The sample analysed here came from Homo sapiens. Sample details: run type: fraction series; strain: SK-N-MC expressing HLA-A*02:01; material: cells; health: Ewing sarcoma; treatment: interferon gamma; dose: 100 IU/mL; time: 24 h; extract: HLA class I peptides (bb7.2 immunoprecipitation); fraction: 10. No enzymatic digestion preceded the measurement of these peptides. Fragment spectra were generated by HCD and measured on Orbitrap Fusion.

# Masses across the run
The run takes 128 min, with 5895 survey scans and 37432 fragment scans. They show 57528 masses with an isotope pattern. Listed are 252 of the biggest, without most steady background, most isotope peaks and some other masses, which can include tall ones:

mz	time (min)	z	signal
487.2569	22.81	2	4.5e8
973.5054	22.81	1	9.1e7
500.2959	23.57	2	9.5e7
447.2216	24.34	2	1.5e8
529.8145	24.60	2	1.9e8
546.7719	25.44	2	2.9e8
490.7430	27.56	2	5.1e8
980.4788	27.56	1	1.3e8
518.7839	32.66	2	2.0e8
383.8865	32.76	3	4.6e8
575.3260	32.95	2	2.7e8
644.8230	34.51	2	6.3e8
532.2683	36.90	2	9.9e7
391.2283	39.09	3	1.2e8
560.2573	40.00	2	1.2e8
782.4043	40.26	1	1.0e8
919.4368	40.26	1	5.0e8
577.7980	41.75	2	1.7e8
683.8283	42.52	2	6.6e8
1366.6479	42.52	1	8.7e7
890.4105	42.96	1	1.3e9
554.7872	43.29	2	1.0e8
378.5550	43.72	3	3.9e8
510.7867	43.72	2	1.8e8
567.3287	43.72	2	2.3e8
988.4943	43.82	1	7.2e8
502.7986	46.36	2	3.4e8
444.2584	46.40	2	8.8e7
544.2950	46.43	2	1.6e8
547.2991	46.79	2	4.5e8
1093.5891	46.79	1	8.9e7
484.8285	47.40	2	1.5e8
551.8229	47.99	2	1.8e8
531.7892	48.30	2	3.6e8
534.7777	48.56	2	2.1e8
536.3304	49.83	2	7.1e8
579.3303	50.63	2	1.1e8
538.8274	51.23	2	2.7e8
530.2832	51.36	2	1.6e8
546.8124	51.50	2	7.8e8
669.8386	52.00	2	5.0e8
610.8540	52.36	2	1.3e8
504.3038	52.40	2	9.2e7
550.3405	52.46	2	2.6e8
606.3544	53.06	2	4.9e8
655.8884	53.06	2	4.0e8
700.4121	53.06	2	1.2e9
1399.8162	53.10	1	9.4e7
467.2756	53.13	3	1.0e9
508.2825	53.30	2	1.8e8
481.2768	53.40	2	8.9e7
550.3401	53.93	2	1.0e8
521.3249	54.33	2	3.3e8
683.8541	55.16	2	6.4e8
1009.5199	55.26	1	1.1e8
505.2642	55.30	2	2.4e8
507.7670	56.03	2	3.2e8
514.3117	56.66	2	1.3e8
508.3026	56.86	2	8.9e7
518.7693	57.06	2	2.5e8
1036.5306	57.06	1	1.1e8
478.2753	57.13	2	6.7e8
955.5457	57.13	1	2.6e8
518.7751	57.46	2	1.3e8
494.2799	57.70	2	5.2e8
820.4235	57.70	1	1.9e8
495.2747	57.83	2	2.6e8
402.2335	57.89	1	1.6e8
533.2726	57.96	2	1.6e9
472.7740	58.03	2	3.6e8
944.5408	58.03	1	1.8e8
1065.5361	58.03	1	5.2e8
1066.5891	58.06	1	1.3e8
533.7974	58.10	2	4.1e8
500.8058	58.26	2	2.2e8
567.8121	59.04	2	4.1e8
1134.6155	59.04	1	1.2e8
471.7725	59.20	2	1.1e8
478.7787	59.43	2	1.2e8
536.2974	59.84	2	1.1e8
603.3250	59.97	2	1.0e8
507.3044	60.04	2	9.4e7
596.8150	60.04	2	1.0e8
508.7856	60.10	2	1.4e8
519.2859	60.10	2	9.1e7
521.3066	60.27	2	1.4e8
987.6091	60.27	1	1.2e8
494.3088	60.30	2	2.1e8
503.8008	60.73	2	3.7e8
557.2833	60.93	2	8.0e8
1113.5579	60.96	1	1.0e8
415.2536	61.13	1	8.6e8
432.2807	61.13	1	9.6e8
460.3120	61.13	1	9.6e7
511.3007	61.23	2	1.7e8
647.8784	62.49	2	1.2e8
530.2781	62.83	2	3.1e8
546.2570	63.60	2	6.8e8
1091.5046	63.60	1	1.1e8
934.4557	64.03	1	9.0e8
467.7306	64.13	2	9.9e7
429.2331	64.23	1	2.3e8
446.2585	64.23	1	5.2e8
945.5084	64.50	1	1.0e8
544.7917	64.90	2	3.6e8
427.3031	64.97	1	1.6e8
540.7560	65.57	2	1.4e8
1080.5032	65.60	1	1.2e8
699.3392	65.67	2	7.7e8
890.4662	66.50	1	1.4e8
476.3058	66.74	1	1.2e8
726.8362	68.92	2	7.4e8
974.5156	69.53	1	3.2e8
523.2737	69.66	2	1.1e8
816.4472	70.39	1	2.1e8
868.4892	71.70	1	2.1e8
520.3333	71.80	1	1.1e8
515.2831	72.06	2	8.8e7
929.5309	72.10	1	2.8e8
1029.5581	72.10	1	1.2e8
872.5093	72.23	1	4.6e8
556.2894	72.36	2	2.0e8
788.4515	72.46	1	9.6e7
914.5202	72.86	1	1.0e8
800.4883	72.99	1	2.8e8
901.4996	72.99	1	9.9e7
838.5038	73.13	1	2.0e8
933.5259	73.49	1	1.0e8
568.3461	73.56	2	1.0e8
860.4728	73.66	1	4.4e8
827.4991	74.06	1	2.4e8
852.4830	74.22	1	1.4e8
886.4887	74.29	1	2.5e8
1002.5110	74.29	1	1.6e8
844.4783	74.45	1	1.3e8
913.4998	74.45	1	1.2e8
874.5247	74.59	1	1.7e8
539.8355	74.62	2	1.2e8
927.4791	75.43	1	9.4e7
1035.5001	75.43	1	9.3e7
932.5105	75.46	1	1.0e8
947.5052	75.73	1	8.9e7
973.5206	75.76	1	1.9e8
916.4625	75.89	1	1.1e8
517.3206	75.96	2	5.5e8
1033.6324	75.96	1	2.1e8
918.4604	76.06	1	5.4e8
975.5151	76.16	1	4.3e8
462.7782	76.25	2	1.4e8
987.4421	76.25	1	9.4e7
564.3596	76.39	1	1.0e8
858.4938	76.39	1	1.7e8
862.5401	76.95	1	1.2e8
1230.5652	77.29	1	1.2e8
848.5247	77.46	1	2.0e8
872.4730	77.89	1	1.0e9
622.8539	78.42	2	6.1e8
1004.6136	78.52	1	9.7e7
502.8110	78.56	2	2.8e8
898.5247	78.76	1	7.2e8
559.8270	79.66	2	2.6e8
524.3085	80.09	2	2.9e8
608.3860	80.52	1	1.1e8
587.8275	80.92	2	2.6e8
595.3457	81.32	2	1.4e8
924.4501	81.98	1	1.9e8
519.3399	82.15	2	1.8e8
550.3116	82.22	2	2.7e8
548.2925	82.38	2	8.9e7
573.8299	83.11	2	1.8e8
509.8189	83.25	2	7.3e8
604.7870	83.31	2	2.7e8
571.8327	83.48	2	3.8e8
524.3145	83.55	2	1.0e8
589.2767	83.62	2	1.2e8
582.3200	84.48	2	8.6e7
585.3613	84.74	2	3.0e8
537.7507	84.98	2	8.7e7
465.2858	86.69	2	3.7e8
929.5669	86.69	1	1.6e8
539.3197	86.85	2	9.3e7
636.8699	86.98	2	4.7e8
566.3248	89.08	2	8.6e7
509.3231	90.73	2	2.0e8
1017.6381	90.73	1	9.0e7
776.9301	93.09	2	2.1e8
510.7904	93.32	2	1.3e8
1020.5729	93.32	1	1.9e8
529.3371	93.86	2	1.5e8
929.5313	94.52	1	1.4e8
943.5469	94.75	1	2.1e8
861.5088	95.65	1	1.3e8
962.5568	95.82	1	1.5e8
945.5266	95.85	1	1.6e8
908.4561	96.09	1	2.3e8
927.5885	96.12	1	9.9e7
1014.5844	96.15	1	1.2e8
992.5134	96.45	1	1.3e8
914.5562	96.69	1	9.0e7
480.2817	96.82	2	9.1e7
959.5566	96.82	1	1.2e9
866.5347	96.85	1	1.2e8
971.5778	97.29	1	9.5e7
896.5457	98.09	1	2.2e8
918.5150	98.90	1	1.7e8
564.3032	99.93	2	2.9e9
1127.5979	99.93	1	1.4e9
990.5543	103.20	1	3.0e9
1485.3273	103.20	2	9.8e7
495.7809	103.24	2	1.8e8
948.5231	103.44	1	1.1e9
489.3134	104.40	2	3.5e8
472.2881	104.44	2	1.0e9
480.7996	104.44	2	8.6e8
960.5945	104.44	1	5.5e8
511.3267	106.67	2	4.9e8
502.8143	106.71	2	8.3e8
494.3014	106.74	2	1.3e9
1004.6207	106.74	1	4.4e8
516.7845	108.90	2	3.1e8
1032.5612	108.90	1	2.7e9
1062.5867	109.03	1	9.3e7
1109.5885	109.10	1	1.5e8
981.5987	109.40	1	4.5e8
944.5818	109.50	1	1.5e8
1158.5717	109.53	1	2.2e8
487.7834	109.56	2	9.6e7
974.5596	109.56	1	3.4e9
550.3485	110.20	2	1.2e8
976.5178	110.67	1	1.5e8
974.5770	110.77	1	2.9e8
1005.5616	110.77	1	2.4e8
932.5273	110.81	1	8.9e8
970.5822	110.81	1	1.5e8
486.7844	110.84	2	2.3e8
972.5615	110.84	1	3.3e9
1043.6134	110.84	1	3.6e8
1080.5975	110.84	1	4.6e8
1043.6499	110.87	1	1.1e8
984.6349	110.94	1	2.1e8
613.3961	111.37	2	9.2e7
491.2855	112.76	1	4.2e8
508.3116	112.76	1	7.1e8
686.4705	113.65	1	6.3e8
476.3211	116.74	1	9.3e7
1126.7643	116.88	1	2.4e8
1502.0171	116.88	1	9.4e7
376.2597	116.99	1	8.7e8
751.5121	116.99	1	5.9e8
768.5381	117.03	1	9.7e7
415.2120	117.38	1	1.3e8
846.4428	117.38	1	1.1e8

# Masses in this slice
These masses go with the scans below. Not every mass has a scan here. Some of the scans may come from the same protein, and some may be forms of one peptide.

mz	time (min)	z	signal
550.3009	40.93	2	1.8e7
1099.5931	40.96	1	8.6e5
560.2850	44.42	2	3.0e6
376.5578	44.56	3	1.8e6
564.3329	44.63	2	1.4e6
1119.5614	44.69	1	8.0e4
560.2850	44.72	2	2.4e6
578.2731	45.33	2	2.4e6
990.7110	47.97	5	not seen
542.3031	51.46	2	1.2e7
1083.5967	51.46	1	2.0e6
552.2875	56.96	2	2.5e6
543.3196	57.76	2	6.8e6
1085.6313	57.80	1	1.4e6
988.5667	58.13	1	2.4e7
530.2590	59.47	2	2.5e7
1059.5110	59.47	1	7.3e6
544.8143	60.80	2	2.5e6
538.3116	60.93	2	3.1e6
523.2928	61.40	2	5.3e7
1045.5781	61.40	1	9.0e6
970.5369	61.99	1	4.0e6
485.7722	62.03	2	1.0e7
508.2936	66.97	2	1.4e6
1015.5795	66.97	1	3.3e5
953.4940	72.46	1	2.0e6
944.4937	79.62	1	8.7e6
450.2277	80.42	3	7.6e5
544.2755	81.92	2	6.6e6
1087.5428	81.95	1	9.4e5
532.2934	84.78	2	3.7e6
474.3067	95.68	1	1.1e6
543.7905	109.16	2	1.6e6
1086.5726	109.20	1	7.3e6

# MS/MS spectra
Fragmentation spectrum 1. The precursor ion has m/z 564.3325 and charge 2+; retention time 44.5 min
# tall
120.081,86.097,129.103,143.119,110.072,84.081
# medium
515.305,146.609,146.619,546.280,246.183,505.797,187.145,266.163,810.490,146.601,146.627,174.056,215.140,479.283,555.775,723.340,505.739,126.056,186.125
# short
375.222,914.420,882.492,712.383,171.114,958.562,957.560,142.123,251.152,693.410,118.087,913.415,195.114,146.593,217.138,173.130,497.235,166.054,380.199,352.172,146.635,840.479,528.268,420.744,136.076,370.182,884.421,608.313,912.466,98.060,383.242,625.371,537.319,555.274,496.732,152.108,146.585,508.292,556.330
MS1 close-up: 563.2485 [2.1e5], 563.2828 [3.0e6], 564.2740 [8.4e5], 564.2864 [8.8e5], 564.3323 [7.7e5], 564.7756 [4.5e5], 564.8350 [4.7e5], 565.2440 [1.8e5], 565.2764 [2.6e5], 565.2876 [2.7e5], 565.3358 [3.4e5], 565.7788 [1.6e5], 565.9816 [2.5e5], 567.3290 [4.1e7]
Top candidate: GLFGKELHKV
Estimated confidence: 0.99
Identified fragments: immonium F = 120.081, immonium L/I = 86.097, a2 = 143.119, immonium H = 110.072, immonium K-NH3 = 84.081, y2 = 246.183, b9++ = 505.797, y7 = 810.490, y8++ = 479.283, b8 = 882.492, b2 = 171.114, y8 isotope = 958.562, y8 = 957.560, y1 = 118.087, internal ELH = 380.199, y3 = 383.242, y5 = 625.371, internal KELH = 508.292

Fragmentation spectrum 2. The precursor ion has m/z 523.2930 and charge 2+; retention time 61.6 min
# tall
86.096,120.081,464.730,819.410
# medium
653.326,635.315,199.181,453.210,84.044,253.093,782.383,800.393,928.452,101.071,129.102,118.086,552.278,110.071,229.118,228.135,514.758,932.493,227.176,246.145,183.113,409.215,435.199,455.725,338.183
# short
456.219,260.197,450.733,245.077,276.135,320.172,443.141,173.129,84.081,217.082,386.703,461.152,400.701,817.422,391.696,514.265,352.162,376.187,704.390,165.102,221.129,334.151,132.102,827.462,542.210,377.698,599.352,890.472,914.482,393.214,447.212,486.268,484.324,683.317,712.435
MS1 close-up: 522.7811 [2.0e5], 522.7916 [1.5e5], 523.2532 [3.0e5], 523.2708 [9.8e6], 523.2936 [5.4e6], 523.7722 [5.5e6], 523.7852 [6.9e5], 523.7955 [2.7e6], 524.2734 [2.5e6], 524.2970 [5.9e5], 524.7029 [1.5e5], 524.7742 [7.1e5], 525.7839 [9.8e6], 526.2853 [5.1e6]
Top candidate: ILDEDTVKL
Estimated confidence: 0.99
Identified fragments: immonium L/I = 86.096, y7 = 819.410, a2 = 199.181, immonium E-H2O = 84.044, y8 = 932.493, b2 = 227.176, y2 = 260.197, immonium K-NH3 = 84.081, internal DEDT = 461.152, y6 = 704.390, y1 = 132.102, b8 = 914.482
Probably mixed in: SIHDVTFQV (2+), giving y1 = 118.086, y2 = 246.145, b3 = 338.183, y3 = 393.214, b4 = 453.210, b5 = 552.278, b6 = 653.326, b7 = 800.393, b8 = 928.452

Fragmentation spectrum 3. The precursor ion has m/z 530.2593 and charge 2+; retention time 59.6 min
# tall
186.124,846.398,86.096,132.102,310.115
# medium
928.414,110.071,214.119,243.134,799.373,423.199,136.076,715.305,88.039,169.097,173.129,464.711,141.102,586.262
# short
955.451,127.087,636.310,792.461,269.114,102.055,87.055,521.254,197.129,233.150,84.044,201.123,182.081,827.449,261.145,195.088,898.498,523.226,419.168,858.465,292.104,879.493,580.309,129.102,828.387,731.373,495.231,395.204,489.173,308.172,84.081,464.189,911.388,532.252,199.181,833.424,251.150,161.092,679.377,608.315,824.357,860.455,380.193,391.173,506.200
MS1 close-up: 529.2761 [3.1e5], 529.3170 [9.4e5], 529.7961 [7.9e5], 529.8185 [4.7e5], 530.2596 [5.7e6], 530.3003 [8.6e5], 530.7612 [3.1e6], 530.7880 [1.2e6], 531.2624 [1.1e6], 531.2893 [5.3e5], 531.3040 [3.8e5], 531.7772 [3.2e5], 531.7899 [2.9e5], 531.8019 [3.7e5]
Top candidate: NVDGHLYEL
Estimated confidence: 0.99
Identified fragments: a2 = 186.124, y7 = 846.398, immonium L/I = 86.096, y1 = 132.102, internal DGH = 310.115, b8 = 928.414, immonium H = 110.071, b2 = 214.119, y2-H2O = 243.134, b7 = 799.373, internal DGHL = 423.199, immonium Y = 136.076, immonium D = 88.039, b8++ = 464.711, b6 = 636.310, immonium E = 102.055, a1 = 87.055, precursor-H2O++ = 521.254, immonium E-H2O = 84.044, y2 = 261.145, internal GH = 195.088, b5 = 523.226, y7-H2O = 828.387, y6 = 731.373, a5 = 495.231, internal GHL = 308.172, b8-NH3 = 911.388, internal HL = 251.150, a6 = 608.315, b5-NH3 = 506.200

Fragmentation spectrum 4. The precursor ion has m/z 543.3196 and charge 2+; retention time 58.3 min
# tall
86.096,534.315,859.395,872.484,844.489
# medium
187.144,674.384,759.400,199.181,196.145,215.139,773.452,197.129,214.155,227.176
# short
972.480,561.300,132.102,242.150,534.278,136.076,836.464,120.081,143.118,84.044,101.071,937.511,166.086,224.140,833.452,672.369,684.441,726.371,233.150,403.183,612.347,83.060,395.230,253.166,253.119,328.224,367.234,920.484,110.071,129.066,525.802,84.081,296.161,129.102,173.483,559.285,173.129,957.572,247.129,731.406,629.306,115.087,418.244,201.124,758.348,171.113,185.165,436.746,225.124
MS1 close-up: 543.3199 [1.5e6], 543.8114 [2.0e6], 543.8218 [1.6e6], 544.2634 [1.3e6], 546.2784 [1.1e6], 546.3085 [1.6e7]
Top candidate: QLAVIRGDTL
Estimated confidence: 0.99
Identified fragments: immonium L/I = 86.096, precursor-H2O++ = 534.315, y8 = 844.489, y6 = 674.384, y2-H2O = 215.139, y7 = 773.452, a2 = 214.155, y5 = 561.300, y1 = 132.102, b2 = 242.150, b8-NH3 = 836.464, internal AV-CO = 143.118, immonium Q-NH3 = 84.044, a1 = 101.071, b9-NH3 = 937.511, b2-H2O = 224.140, y2 = 233.150, b4-NH3 = 395.230, b3-NH3 = 296.161, y9 = 957.572, b8-H2O++ = 418.244, internal AV = 171.113, b2-NH3 = 225.124

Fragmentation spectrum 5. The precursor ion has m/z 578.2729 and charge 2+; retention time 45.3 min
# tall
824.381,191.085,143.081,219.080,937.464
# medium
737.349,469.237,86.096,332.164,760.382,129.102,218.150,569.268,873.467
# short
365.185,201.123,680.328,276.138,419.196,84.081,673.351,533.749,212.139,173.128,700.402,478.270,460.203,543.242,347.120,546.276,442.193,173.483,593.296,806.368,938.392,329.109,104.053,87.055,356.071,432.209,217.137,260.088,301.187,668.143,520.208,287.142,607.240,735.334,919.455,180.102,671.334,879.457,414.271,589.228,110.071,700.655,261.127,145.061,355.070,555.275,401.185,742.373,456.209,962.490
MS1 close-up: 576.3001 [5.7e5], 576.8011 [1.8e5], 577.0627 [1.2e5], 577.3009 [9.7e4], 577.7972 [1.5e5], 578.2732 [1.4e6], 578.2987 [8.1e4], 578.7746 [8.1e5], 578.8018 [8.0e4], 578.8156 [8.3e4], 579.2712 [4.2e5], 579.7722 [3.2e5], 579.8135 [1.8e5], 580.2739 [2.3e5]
Top candidate: SMLSGSDLM(+15.99)KA
Estimated confidence: 0.99
Identified fragments: y8 = 824.381, a2 = 191.085, b2 = 219.080, y9 = 937.464, y7 = 737.349, y9++ = 469.237, immonium L/I = 86.096, b3 = 332.164, y8-CH4SO = 760.382, y2 = 218.150, precursor-H2O++ = 569.268, y9-CH4SO = 873.467, y3 = 365.185, y2-NH3 = 201.123, y6 = 680.328, internal M(+15.99)K = 276.138, b4 = 419.196, immonium K-NH3 = 84.081, y7-CH4SO = 673.351, b10++ = 533.749, y4 = 478.270, internal SGSD = 347.120, precursor-CH4SO++ = 546.276, y5 = 593.296, y8-H2O = 806.368, b9 = 938.392, immonium M = 104.053, internal GSD = 260.088, y3-CH4SO = 301.187, y9-H2O = 919.455, y4-CH4SO = 414.271, internal LM(+15.99) = 261.127, internal SG = 145.061, b4-H2O = 401.185

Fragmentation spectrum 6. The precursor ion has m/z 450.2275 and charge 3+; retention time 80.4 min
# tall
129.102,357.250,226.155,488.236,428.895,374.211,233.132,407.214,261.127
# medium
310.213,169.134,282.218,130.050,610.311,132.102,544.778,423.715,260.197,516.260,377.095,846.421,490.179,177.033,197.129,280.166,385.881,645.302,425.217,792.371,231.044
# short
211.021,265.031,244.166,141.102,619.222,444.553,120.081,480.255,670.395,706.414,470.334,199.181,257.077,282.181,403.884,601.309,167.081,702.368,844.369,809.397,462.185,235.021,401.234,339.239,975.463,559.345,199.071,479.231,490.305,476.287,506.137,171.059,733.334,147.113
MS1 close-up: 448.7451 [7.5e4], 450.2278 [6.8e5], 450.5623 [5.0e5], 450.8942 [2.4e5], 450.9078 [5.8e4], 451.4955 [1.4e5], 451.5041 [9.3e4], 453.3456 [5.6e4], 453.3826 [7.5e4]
Top candidate: none found
Several fragments fit a peptide of similar m/z: RLMDEFKIGEL (3+), giving y1 = 132.102, b3 = 401.234, b4 = 516.260, y5 = 559.345, b5 = 645.302, y6 = 706.414, b6 = 792.371

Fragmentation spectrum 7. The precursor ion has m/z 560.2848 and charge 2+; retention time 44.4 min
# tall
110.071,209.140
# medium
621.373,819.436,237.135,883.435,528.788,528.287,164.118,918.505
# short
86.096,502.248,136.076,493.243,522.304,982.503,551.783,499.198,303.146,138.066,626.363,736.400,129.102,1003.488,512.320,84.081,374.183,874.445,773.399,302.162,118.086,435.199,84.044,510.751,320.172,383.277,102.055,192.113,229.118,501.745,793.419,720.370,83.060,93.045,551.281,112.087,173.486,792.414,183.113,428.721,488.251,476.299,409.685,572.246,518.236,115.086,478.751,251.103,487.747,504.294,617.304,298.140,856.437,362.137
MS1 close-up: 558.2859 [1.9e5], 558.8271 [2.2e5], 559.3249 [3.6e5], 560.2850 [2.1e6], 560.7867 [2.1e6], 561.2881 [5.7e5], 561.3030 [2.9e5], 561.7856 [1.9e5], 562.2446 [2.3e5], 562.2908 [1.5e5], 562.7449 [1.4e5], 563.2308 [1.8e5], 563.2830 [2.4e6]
Top candidate: HVM(+15.99)DYRALV
Estimated confidence: 0.99
Identified fragments: immonium H = 110.071, a2 = 209.140, y5 = 621.373, y7-CH4SO = 819.436, b2 = 237.135, y7 = 883.435, precursor-CH4SO++ isotope = 528.788, precursor-CH4SO++ = 528.287, y8-CH4SO = 918.505, immonium L/I = 86.096, immonium Y = 136.076, y8 = 982.503, b4 = 499.198, y6 = 736.400, y1 = 118.086, b4-CH4SO = 435.199, b3-CH4SO = 320.172, b8++ = 501.745, precursor-H2O++ = 551.281, immonium R-NH3 = 112.087, b6++ = 409.685, internal YRAL = 504.294, internal VM(+15.99)D = 362.137
Probably mixed in: RLLENM(+15.99)TEV (2+), giving b3 = 383.277, b4 = 512.320, b5 = 626.363, b6 = 773.399, b7 = 874.445, b8 = 1003.488

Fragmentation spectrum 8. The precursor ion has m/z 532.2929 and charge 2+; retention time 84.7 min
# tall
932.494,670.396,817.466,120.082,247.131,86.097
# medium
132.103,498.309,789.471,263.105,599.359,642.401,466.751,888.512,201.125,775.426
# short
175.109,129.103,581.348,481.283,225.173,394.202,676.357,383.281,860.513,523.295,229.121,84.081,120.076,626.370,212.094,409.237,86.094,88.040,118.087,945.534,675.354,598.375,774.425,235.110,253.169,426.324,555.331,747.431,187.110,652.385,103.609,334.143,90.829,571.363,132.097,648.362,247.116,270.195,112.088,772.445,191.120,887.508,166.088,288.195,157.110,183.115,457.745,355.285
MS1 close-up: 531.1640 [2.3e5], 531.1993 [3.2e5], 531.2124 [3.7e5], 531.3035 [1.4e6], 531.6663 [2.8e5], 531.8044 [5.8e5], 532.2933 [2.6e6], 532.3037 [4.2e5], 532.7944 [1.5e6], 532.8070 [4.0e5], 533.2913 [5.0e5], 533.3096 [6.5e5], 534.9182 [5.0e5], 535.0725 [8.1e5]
Top candidate: RLLDTAFDL
Estimated confidence: 0.99
Identified fragments: b8 = 932.494, b6 = 670.396, b7 = 817.466, immonium F = 120.082, y2 = 247.131, immonium L/I = 86.097, y1 = 132.103, b4 = 498.309, a7 = 789.471, internal FD = 263.105, b5 = 599.359, a6 = 642.401, b8++ = 466.751, b5-H2O = 581.348, b4-NH3 = 481.283, y3 = 394.202, b3 = 383.281, precursor-H2O++ = 523.295, y2-H2O = 229.121, b7++ = 409.237, immonium D = 88.040, internal FD-CO = 235.110, b2-NH3 = 253.169, b6-H2O = 652.385, internal AFD = 334.143, a5 = 571.363, b2 = 270.195, immonium R-NH3 = 112.088, b8-H2O++ = 457.745, a3 = 355.285
Probably mixed in: RLFEEVLGV (2+), giving y1 = 118.087, y2 = 175.109, y3 = 288.195, b5 = 675.354, b6 = 774.425, b7 = 887.508

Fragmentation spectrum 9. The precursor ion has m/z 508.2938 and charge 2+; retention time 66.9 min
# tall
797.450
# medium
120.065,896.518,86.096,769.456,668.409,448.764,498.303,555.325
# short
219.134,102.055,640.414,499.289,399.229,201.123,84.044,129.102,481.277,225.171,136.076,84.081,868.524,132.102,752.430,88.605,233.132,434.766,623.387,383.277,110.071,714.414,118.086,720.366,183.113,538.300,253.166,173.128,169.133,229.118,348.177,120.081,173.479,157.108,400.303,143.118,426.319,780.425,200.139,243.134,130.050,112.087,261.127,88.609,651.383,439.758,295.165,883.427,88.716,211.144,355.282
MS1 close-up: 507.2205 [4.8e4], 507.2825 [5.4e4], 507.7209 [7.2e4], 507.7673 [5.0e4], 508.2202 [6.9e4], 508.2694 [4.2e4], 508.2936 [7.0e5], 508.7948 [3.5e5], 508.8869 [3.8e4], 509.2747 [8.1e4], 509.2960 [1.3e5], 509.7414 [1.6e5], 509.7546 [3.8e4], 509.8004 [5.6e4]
Top candidate: RLLDGLEVT
Estimated confidence: 0.99
Identified fragments: b7 = 797.450, y1 = 120.065, b8 = 896.518, immonium L/I = 86.096, a7 = 769.456, b6 = 668.409, b8++ = 448.764, b4 = 498.303, b5 = 555.325, y2 = 219.134, y1-H2O = 102.055, a6 = 640.414, precursor-H2O++ = 499.289, b7++ = 399.229, y2-H2O = 201.123, immonium E-H2O = 84.044, b4-NH3 = 481.277, a8 = 868.524, b3 = 383.277, b5-NH3 = 538.300, b2-NH3 = 253.166, internal LD = 229.118, y3 = 348.177, b7-NH3 = 780.425, internal LE = 243.134, immonium R-NH3 = 112.087, b6-NH3 = 651.383, b8-H2O++ = 439.758, a3 = 355.282

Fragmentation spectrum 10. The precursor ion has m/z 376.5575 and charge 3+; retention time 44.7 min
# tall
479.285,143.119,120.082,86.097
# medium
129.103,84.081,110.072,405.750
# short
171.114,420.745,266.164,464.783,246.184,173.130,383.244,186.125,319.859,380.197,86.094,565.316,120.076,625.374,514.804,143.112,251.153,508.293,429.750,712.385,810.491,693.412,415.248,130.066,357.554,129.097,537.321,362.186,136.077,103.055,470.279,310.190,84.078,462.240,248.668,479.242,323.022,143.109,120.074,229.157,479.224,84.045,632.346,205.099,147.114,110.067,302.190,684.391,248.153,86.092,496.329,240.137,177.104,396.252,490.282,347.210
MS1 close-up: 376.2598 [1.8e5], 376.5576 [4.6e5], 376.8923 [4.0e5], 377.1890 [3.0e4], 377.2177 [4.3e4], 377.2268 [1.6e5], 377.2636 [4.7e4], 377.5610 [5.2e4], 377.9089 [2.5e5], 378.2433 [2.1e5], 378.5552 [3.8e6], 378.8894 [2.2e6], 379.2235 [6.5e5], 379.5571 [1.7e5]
Same neutral mass as scan 1, at another charge and at about the same time. The peaks in common include that scan's b2, y2, y3, y5, y7 and y8++.
Top candidate: GLFGKELHKV
Estimated confidence: 0.99
Identified fragments: y8++ = 479.285, a2 = 143.119, immonium F = 120.082, immonium L/I = 86.097, immonium K-NH3 = 84.081, immonium H = 110.072, y7++ = 405.750, b2 = 171.114, internal HK = 266.164, y2 = 246.184, y3 = 383.244, internal GK = 186.125, y8+++ = 319.859, internal ELH = 380.197, y5 = 625.374, internal LH = 251.153, internal KELH = 508.293, y7 = 810.491, y9+++ = 357.554, internal ELH-H2O = 362.186, y8-H2O++ = 470.279, internal FGKE = 462.240, y4++ = 248.668, y2-NH3 = 229.157, immonium E-H2O = 84.045, b6 = 632.346, internal FG = 205.099, y4 = 496.329, internal FG-CO = 177.104

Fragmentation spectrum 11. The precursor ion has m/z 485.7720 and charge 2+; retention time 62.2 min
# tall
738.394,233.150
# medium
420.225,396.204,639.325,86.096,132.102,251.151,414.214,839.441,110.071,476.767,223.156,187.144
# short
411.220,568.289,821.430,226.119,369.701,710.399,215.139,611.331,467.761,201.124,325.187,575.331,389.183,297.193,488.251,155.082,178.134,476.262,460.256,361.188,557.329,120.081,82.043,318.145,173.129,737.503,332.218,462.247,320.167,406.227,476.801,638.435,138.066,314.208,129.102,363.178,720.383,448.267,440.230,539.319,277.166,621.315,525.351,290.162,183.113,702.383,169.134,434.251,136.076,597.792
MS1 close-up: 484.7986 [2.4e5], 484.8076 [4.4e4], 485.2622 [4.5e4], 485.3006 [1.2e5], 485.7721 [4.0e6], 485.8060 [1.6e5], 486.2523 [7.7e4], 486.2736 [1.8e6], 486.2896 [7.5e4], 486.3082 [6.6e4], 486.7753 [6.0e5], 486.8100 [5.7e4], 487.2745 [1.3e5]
Top candidate: HLYPGAVTI
Estimated confidence: 0.99
Identified fragments: b7 = 738.394, y2 = 233.150, b8++ = 420.225, b3-H2O = 396.204, b6 = 639.325, immonium L/I = 86.096, y1 = 132.102, b2 = 251.151, b3 = 414.214, b8 = 839.441, immonium H = 110.071, precursor-H2O++ = 476.767, a2 = 223.156, b8-H2O++ = 411.220, b5 = 568.289, b8-H2O = 821.430, internal PGA = 226.119, b7++ = 369.701, a7 = 710.399, y2-H2O = 215.139, a6 = 611.331, internal VT = 201.124, internal PGAV = 325.187, internal YPGA = 389.183, internal PG = 155.082, y6 = 557.329, internal YPG = 318.145, internal VT-CO = 173.129, y3 = 332.218, b6++ = 320.167, y3-H2O = 314.208, y6-H2O = 539.319, b6-H2O = 621.315, internal VT-H2O = 183.113, y7-H2O = 702.383, immonium Y = 136.076

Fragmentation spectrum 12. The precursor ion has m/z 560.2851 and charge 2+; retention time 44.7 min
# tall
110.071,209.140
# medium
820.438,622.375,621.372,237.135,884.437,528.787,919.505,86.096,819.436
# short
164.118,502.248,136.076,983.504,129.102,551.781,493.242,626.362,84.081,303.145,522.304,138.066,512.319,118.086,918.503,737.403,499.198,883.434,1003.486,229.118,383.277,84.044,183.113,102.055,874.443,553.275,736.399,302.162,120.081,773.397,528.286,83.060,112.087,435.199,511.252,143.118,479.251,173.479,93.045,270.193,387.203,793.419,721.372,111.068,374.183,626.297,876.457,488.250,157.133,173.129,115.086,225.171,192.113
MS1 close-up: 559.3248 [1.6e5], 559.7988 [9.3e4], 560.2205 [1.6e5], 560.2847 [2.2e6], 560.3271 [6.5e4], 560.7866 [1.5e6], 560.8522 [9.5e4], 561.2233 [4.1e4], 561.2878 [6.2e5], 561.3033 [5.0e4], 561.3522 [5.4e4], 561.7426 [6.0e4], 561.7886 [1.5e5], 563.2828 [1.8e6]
The same precursor as scan 7 and at about the same time. Recurring here: scan 7's b2, b4, y1, y5, y6 and y7.
Top candidate: HVM(+15.99)DYRALV
Estimated confidence: 0.98
Identified fragments: immonium H = 110.071, a2 = 209.140, y5 = 621.372, b2 = 237.135, immonium L/I = 86.096, y7-CH4SO = 819.436, immonium Y = 136.076, y1 = 118.086, y8-CH4SO = 918.503, b4 = 499.198, y7 = 883.434, y6 = 736.399, precursor-CH4SO++ = 528.286, immonium R-NH3 = 112.087, b4-CH4SO = 435.199
Probably mixed in: RLLENM(+15.99)TEV (2+), giving b2 = 270.193, b3 = 383.277, b4 = 512.319, b5 = 626.362, b6 = 773.397, b7 = 874.443, b8 = 1003.486

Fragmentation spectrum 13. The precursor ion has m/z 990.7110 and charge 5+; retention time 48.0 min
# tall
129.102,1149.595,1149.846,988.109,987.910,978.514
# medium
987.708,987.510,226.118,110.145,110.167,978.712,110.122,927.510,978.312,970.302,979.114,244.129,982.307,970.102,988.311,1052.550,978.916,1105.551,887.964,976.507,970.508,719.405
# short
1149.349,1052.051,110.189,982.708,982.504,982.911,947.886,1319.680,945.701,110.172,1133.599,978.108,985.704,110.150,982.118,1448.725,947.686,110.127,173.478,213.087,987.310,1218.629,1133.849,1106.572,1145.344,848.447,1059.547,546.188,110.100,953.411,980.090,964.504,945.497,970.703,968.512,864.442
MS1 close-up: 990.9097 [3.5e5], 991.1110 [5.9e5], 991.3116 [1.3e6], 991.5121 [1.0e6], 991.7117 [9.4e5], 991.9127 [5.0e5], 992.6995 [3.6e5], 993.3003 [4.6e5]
Top candidate: none found

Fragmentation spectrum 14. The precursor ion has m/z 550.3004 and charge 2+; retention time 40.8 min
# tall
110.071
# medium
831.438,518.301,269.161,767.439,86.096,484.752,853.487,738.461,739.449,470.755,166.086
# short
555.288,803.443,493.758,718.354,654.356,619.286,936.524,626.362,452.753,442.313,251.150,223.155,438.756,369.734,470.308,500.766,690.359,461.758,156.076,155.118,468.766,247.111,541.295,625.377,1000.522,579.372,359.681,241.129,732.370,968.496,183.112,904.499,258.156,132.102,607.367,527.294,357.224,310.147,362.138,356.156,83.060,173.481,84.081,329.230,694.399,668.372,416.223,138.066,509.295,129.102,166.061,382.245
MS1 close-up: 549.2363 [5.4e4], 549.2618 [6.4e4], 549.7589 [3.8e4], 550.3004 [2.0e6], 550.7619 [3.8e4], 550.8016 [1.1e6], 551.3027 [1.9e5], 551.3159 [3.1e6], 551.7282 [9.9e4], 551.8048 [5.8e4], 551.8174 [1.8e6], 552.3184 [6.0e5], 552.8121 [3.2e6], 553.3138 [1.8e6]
Top candidate: VM(+15.99)DTRVIHI
Estimated confidence: 0.99
Identified fragments: immonium H = 110.071, b7 = 831.438, precursor-CH4SO++ = 518.301, y2 = 269.161, b7-CH4SO = 767.439, immonium L/I = 86.096, b8++ = 484.752, y7 = 853.487, y6 = 738.461, b5-CH4SO = 555.288, a7 = 803.443, b6 = 718.354, b6-CH4SO = 654.356, b5 = 619.286, y8-CH4SO = 936.524, y2-H2O = 251.150, y6++ = 369.734, internal TRVI = 470.308, y8++ = 500.766, a6 = 690.359, y8-CH4SO++ = 468.766, b2 = 247.111, precursor-H2O++ = 541.295, y8 = 1000.522, b6++ = 359.681, b8 = 968.496, b2-CH4SO = 183.112, b8-CH4SO = 904.499, internal TR = 258.156, y1 = 132.102, internal TRV = 357.224, b5++ = 310.147, b3 = 362.138, b7++ = 416.223, y3 = 382.245

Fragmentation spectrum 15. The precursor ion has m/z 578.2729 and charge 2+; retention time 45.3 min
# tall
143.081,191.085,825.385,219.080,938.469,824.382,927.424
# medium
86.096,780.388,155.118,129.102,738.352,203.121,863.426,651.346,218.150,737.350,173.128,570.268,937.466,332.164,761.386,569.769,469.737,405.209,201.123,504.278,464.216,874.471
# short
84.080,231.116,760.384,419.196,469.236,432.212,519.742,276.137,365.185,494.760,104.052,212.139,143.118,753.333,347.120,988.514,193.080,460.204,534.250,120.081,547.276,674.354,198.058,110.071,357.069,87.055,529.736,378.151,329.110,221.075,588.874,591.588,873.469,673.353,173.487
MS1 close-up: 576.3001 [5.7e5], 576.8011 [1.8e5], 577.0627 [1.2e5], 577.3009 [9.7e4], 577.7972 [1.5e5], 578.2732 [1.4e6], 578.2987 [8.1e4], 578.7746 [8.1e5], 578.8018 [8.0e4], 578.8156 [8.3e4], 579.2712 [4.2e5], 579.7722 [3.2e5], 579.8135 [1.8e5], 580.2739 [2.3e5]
The same precursor as scan 5 and at about the same time. Recurring here: that scan's b3, b4, y2, y3, y7, y8, y9 and y9++.
Top candidate: SMLSGSDLM(+15.99)KA
Estimated confidence: 0.99
Identified fragments: a2 = 191.085, b2 = 219.080, y8 = 824.382, immonium L/I = 86.096, y2 = 218.150, y7 = 737.350, y9 = 937.466, b3 = 332.164, y2-NH3 = 201.123, immonium K-NH3 = 84.080, y8-CH4SO = 760.384, b4 = 419.196, y9++ = 469.236, y3 = 365.185, immonium M = 104.052, internal SGSD = 347.120, y9-CH4SO = 873.469, y7-CH4SO = 673.353

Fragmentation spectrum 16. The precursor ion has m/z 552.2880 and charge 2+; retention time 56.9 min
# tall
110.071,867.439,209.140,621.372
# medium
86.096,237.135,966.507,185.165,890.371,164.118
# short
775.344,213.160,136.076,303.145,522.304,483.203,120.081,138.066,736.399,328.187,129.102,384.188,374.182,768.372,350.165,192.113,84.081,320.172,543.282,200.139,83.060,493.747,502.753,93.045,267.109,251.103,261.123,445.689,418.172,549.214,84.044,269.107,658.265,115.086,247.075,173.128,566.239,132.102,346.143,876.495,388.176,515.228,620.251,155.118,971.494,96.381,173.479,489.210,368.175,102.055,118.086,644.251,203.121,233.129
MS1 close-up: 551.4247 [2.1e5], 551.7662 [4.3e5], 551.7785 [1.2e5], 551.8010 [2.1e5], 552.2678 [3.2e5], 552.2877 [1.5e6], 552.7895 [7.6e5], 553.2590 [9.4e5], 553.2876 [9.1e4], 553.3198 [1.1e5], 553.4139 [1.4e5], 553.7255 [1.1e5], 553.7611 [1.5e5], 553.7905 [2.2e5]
Compared with scan 7, the neutral mass is about 15.99 Da lighter. Recurring here: scan 7's b2, y1, y5 and y6. Moved by the same mass, divided by the ion's charge: scan 7's b4 to 483.203, b8++ to 493.747, y7 to 867.439, y8 to 966.507.
Top candidate: HVMDYRALV
Estimated confidence: 0.99
Identified fragments: immonium H = 110.071, y7 = 867.439, a2 = 209.140, y5 = 621.372, immonium L/I = 86.096, b2 = 237.135, y8 = 966.507, y2-H2O = 213.160, immonium Y = 136.076, b4 = 483.203, y6 = 736.399, b3-H2O = 350.165, internal YR = 320.172, precursor-H2O++ = 543.282, b8++ = 493.747, internal MD = 247.075, internal MDYR = 566.239, internal VMD = 346.143, b3 = 368.175, y1 = 118.086

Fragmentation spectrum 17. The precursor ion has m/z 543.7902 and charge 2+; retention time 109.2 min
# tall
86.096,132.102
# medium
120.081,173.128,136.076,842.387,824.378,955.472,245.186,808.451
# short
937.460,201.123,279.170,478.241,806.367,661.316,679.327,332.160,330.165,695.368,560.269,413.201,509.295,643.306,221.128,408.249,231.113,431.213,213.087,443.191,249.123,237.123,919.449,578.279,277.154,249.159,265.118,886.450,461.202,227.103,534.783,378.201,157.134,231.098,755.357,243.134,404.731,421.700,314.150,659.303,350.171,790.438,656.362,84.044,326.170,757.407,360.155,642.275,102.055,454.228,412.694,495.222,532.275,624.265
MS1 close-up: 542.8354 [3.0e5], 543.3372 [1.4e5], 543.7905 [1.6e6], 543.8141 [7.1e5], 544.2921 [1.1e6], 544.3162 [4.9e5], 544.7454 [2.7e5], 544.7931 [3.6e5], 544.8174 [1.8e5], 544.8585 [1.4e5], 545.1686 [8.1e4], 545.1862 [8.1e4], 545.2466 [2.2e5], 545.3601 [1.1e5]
Top candidate: SLETFTYLL
Estimated confidence: 0.99
Identified fragments: immonium L/I = 86.096, y1 = 132.102, immonium F = 120.081, a2 = 173.128, immonium Y = 136.076, b7 = 842.387, b7-H2O = 824.378, b8 = 955.472, y2 = 245.186, b8-H2O = 937.460, b2 = 201.123, b6-H2O = 661.316, b6 = 679.327, internal TFT-H2O = 332.160, b3 = 330.165, b5-H2O = 560.269, b4-H2O = 413.201, y4 = 509.295, internal TF-CO = 221.128, y3 = 408.249, internal TF-H2O = 231.113, b4 = 431.213, internal ET-H2O = 213.087, internal TF = 249.123, internal TY-CO = 237.123, b5 = 578.279, internal YL = 277.154, internal YL-CO = 249.159, internal TY = 265.118, y7 = 886.450, precursor-H2O++ = 534.783, internal TYL = 378.201, internal ET = 231.098, internal LE = 243.134, internal TFT = 350.171, y5 = 656.362, immonium E-H2O = 84.044, y6 = 757.407, immonium E = 102.055

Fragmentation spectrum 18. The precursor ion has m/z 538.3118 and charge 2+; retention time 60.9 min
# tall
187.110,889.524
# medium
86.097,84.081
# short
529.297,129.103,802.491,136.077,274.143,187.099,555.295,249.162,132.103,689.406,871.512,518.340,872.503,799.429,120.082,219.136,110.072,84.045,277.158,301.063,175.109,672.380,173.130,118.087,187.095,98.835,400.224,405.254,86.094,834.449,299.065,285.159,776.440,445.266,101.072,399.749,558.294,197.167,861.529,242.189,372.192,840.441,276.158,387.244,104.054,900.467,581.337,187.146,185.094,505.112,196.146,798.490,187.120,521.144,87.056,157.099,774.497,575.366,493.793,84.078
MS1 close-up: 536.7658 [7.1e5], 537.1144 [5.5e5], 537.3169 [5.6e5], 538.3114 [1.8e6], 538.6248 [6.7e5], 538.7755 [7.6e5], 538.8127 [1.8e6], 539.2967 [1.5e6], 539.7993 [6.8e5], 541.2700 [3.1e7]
Top candidate: KLYIGNLSPA
Estimated confidence: 0.99
Identified fragments: y2 = 187.110, b8 = 889.524, immonium L/I = 86.097, immonium K-NH3 = 84.081, b7 = 802.491, immonium Y = 136.077, y3 = 274.143, internal LY-CO = 249.162, b6 = 689.406, b8-H2O = 871.512, b4 = 518.340, b8-NH3 = 872.503, internal LY = 277.158, b6-NH3 = 672.380, b3 = 405.254, y8 = 834.449, internal IGN = 285.159, b8++ = 445.266, y6 = 558.294, a8 = 861.529, b2 = 242.189, internal GNLS = 372.192, b3-H2O = 387.244, internal SP = 185.094, immonium N = 87.056, internal SP-CO = 157.099, a7 = 774.497, b5 = 575.366, b9++ = 493.793

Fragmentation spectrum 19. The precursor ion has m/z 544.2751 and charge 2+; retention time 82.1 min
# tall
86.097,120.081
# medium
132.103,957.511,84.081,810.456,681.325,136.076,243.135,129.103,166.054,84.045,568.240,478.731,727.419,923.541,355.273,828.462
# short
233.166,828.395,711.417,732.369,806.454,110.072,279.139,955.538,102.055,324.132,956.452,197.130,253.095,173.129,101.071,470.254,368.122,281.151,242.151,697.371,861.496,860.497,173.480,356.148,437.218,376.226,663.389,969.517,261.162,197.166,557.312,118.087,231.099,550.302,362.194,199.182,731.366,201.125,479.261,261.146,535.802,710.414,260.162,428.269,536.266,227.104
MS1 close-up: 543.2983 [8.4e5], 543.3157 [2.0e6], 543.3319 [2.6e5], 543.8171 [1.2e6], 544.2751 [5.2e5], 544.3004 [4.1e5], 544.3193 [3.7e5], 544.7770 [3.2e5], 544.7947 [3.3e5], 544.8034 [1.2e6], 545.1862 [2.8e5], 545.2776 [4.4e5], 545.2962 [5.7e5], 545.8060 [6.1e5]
Top candidate: SLDHDIFQL
Estimated confidence: 0.99
Identified fragments: immonium L/I = 86.097, immonium F = 120.081, y1 = 132.103, b6 = 681.325, y2-NH3 = 243.135, immonium Q-NH3 = 84.045, b5 = 568.240, b8++ = 478.731, b7 = 828.395, immonium H = 110.072, b8 = 956.452, a2 = 173.129, immonium Q = 101.071, internal DHD = 368.122, y2-H2O = 242.151, b2 = 201.125, y2 = 260.162
Probably mixed in: KLWEGLTEL (2+), giving y2 = 261.146, y3 = 362.194, b3 = 428.269, b4 = 557.312, b6 = 727.419, b7 = 828.462, b8 = 957.511

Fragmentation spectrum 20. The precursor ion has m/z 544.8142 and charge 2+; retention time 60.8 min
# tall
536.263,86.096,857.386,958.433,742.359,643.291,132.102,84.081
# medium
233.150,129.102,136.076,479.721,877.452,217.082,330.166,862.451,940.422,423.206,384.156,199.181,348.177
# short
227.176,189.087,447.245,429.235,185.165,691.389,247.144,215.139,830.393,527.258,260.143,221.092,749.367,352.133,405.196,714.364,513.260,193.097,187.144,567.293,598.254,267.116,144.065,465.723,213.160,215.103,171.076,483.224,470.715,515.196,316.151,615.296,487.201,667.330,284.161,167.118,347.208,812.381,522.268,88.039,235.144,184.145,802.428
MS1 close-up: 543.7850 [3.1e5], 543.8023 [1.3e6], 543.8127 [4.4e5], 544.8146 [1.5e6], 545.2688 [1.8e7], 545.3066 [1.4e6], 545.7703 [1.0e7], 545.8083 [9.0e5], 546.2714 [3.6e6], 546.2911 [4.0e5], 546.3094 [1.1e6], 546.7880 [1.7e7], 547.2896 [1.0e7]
Top candidate: ILISDADTKL
Estimated confidence: 0.65
Identified fragments: immonium L/I = 86.096, y1 = 132.102, immonium K-NH3 = 84.081, y8 = 862.451, a2 = 199.181, b2 = 227.176, y7 = 749.367, immonium D = 88.039
Probably mixed in: KMYGYVDTL (2+), giving y2 = 233.150, b2 = 260.143, y3 = 348.177, b3 = 423.206, y4 = 447.245, b5 = 643.291, y6 = 667.330, b6 = 742.359, y7 = 830.393, b7 = 857.386, b8 = 958.433

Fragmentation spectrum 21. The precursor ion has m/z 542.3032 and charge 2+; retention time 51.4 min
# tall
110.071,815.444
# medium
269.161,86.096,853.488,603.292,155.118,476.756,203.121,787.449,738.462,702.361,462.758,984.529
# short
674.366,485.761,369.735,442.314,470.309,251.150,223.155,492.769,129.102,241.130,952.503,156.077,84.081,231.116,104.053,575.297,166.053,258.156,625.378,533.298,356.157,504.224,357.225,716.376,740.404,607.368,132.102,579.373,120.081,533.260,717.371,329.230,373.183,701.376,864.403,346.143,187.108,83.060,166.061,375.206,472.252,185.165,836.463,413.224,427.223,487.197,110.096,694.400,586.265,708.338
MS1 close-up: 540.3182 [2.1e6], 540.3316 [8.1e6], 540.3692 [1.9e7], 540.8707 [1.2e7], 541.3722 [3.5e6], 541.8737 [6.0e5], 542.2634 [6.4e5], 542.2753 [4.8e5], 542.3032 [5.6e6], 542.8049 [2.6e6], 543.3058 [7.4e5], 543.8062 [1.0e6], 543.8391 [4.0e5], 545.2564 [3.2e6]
Compared with scan 14, the neutral mass is about 15.99 Da lighter. The peaks in common include scan 14's y1, y2, y6, y6++ and y7. Shifted by that mass: that scan's b2 to 231.116, b3 to 346.143, b5 to 603.292, b6 to 702.361, b7 to 815.444.
Top candidate: VMDTRVIHI
Estimated confidence: 0.99
Identified fragments: immonium H = 110.071, b7 = 815.444, y2 = 269.161, immonium L/I = 86.096, y7 = 853.488, b5 = 603.292, b8++ = 476.756, a2 = 203.121, a7 = 787.449, y6 = 738.462, b6 = 702.361, y8 = 984.529, a6 = 674.366, y6++ = 369.735, internal TRVI = 470.309, y2-H2O = 251.150, y8++ = 492.769, b8 = 952.503, b2 = 231.116, immonium M = 104.053, a5 = 575.297, internal TR = 258.156, precursor-H2O++ = 533.298, internal MDTR = 504.224, internal TRV = 357.225, y1 = 132.102, internal DTR = 373.183, b3 = 346.143, internal DTRV = 472.252, y7-NH3 = 836.463, b5-NH3 = 586.265

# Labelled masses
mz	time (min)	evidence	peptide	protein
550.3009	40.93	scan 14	VM(+15.99)DTRVIHI	ATF6B
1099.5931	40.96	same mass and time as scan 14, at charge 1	VM(+15.99)DTRVIHI	ATF6B
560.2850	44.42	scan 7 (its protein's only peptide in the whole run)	HVM(+15.99)DYRALV	PSME2 (rests on one peptide)
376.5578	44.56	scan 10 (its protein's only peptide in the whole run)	GLFGKELHKV	OSBPL1A (or a close relative) (rests on one peptide)
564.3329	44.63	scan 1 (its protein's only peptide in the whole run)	GLFGKELHKV	OSBPL1A (or a close relative) (rests on one peptide)
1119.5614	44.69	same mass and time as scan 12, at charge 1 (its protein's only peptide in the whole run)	HVM(+15.99)DYRALV	PSME2 (rests on one peptide)
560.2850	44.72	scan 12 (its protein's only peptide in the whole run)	HVM(+15.99)DYRALV	PSME2 (rests on one peptide)
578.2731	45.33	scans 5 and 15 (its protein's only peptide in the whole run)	SMLSGSDLM(+15.99)KA	SYDE2 (rests on one peptide)
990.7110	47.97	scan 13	unassigned	-
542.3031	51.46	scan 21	VMDTRVIHI	ATF6B
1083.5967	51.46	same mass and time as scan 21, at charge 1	VMDTRVIHI	ATF6B
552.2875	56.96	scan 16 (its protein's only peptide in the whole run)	HVMDYRALV	PSME2 (rests on one peptide)
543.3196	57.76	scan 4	QLAVIRGDTL	FREM1
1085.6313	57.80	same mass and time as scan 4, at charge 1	QLAVIRGDTL	FREM1
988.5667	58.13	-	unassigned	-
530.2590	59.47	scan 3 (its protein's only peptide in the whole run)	NVDGHLYEL	UCHL1 (rests on one peptide)
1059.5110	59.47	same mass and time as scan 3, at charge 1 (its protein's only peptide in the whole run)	NVDGHLYEL	UCHL1 (rests on one peptide)
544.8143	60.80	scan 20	ILISDADTKL (uncertain)	FREM1, if the peptide is right
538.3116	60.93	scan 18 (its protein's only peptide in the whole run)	KLYIGNLSPA	IGF2BP2 (rests on one peptide)
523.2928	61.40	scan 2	ILDEDTVKL	FREM1
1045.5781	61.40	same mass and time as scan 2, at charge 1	ILDEDTVKL	FREM1
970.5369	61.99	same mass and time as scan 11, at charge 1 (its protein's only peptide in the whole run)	HLYPGAVTI	RALGPS2 (rests on one peptide)
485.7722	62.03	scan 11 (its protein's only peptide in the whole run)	HLYPGAVTI	RALGPS2 (rests on one peptide)
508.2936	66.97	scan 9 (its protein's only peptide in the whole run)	RLLDGLEVT	STRIP1 (rests on one peptide)
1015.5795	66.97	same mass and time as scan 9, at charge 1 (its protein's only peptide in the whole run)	RLLDGLEVT	STRIP1 (rests on one peptide)
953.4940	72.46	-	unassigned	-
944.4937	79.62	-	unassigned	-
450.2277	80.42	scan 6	unassigned	-
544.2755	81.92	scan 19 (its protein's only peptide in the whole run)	SLDHDIFQL	CDC25A (rests on one peptide)
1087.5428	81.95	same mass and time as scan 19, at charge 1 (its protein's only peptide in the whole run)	SLDHDIFQL	CDC25A (rests on one peptide)
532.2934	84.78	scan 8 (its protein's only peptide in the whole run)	RLLDTAFDL	OGDH (rests on one peptide)
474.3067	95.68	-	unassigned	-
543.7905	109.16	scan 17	SLETFTYLL	PPP6C
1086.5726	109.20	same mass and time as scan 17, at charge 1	SLETFTYLL	PPP6C

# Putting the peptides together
- Scans 2 and 4: 2 peptides of FRAS1-related extracellular matrix protein 1 (FREM1, Q5H8C1). These scans cover residues 98-106 and 1902-1911 of its 2179 residues. Scan 20 may belong here too.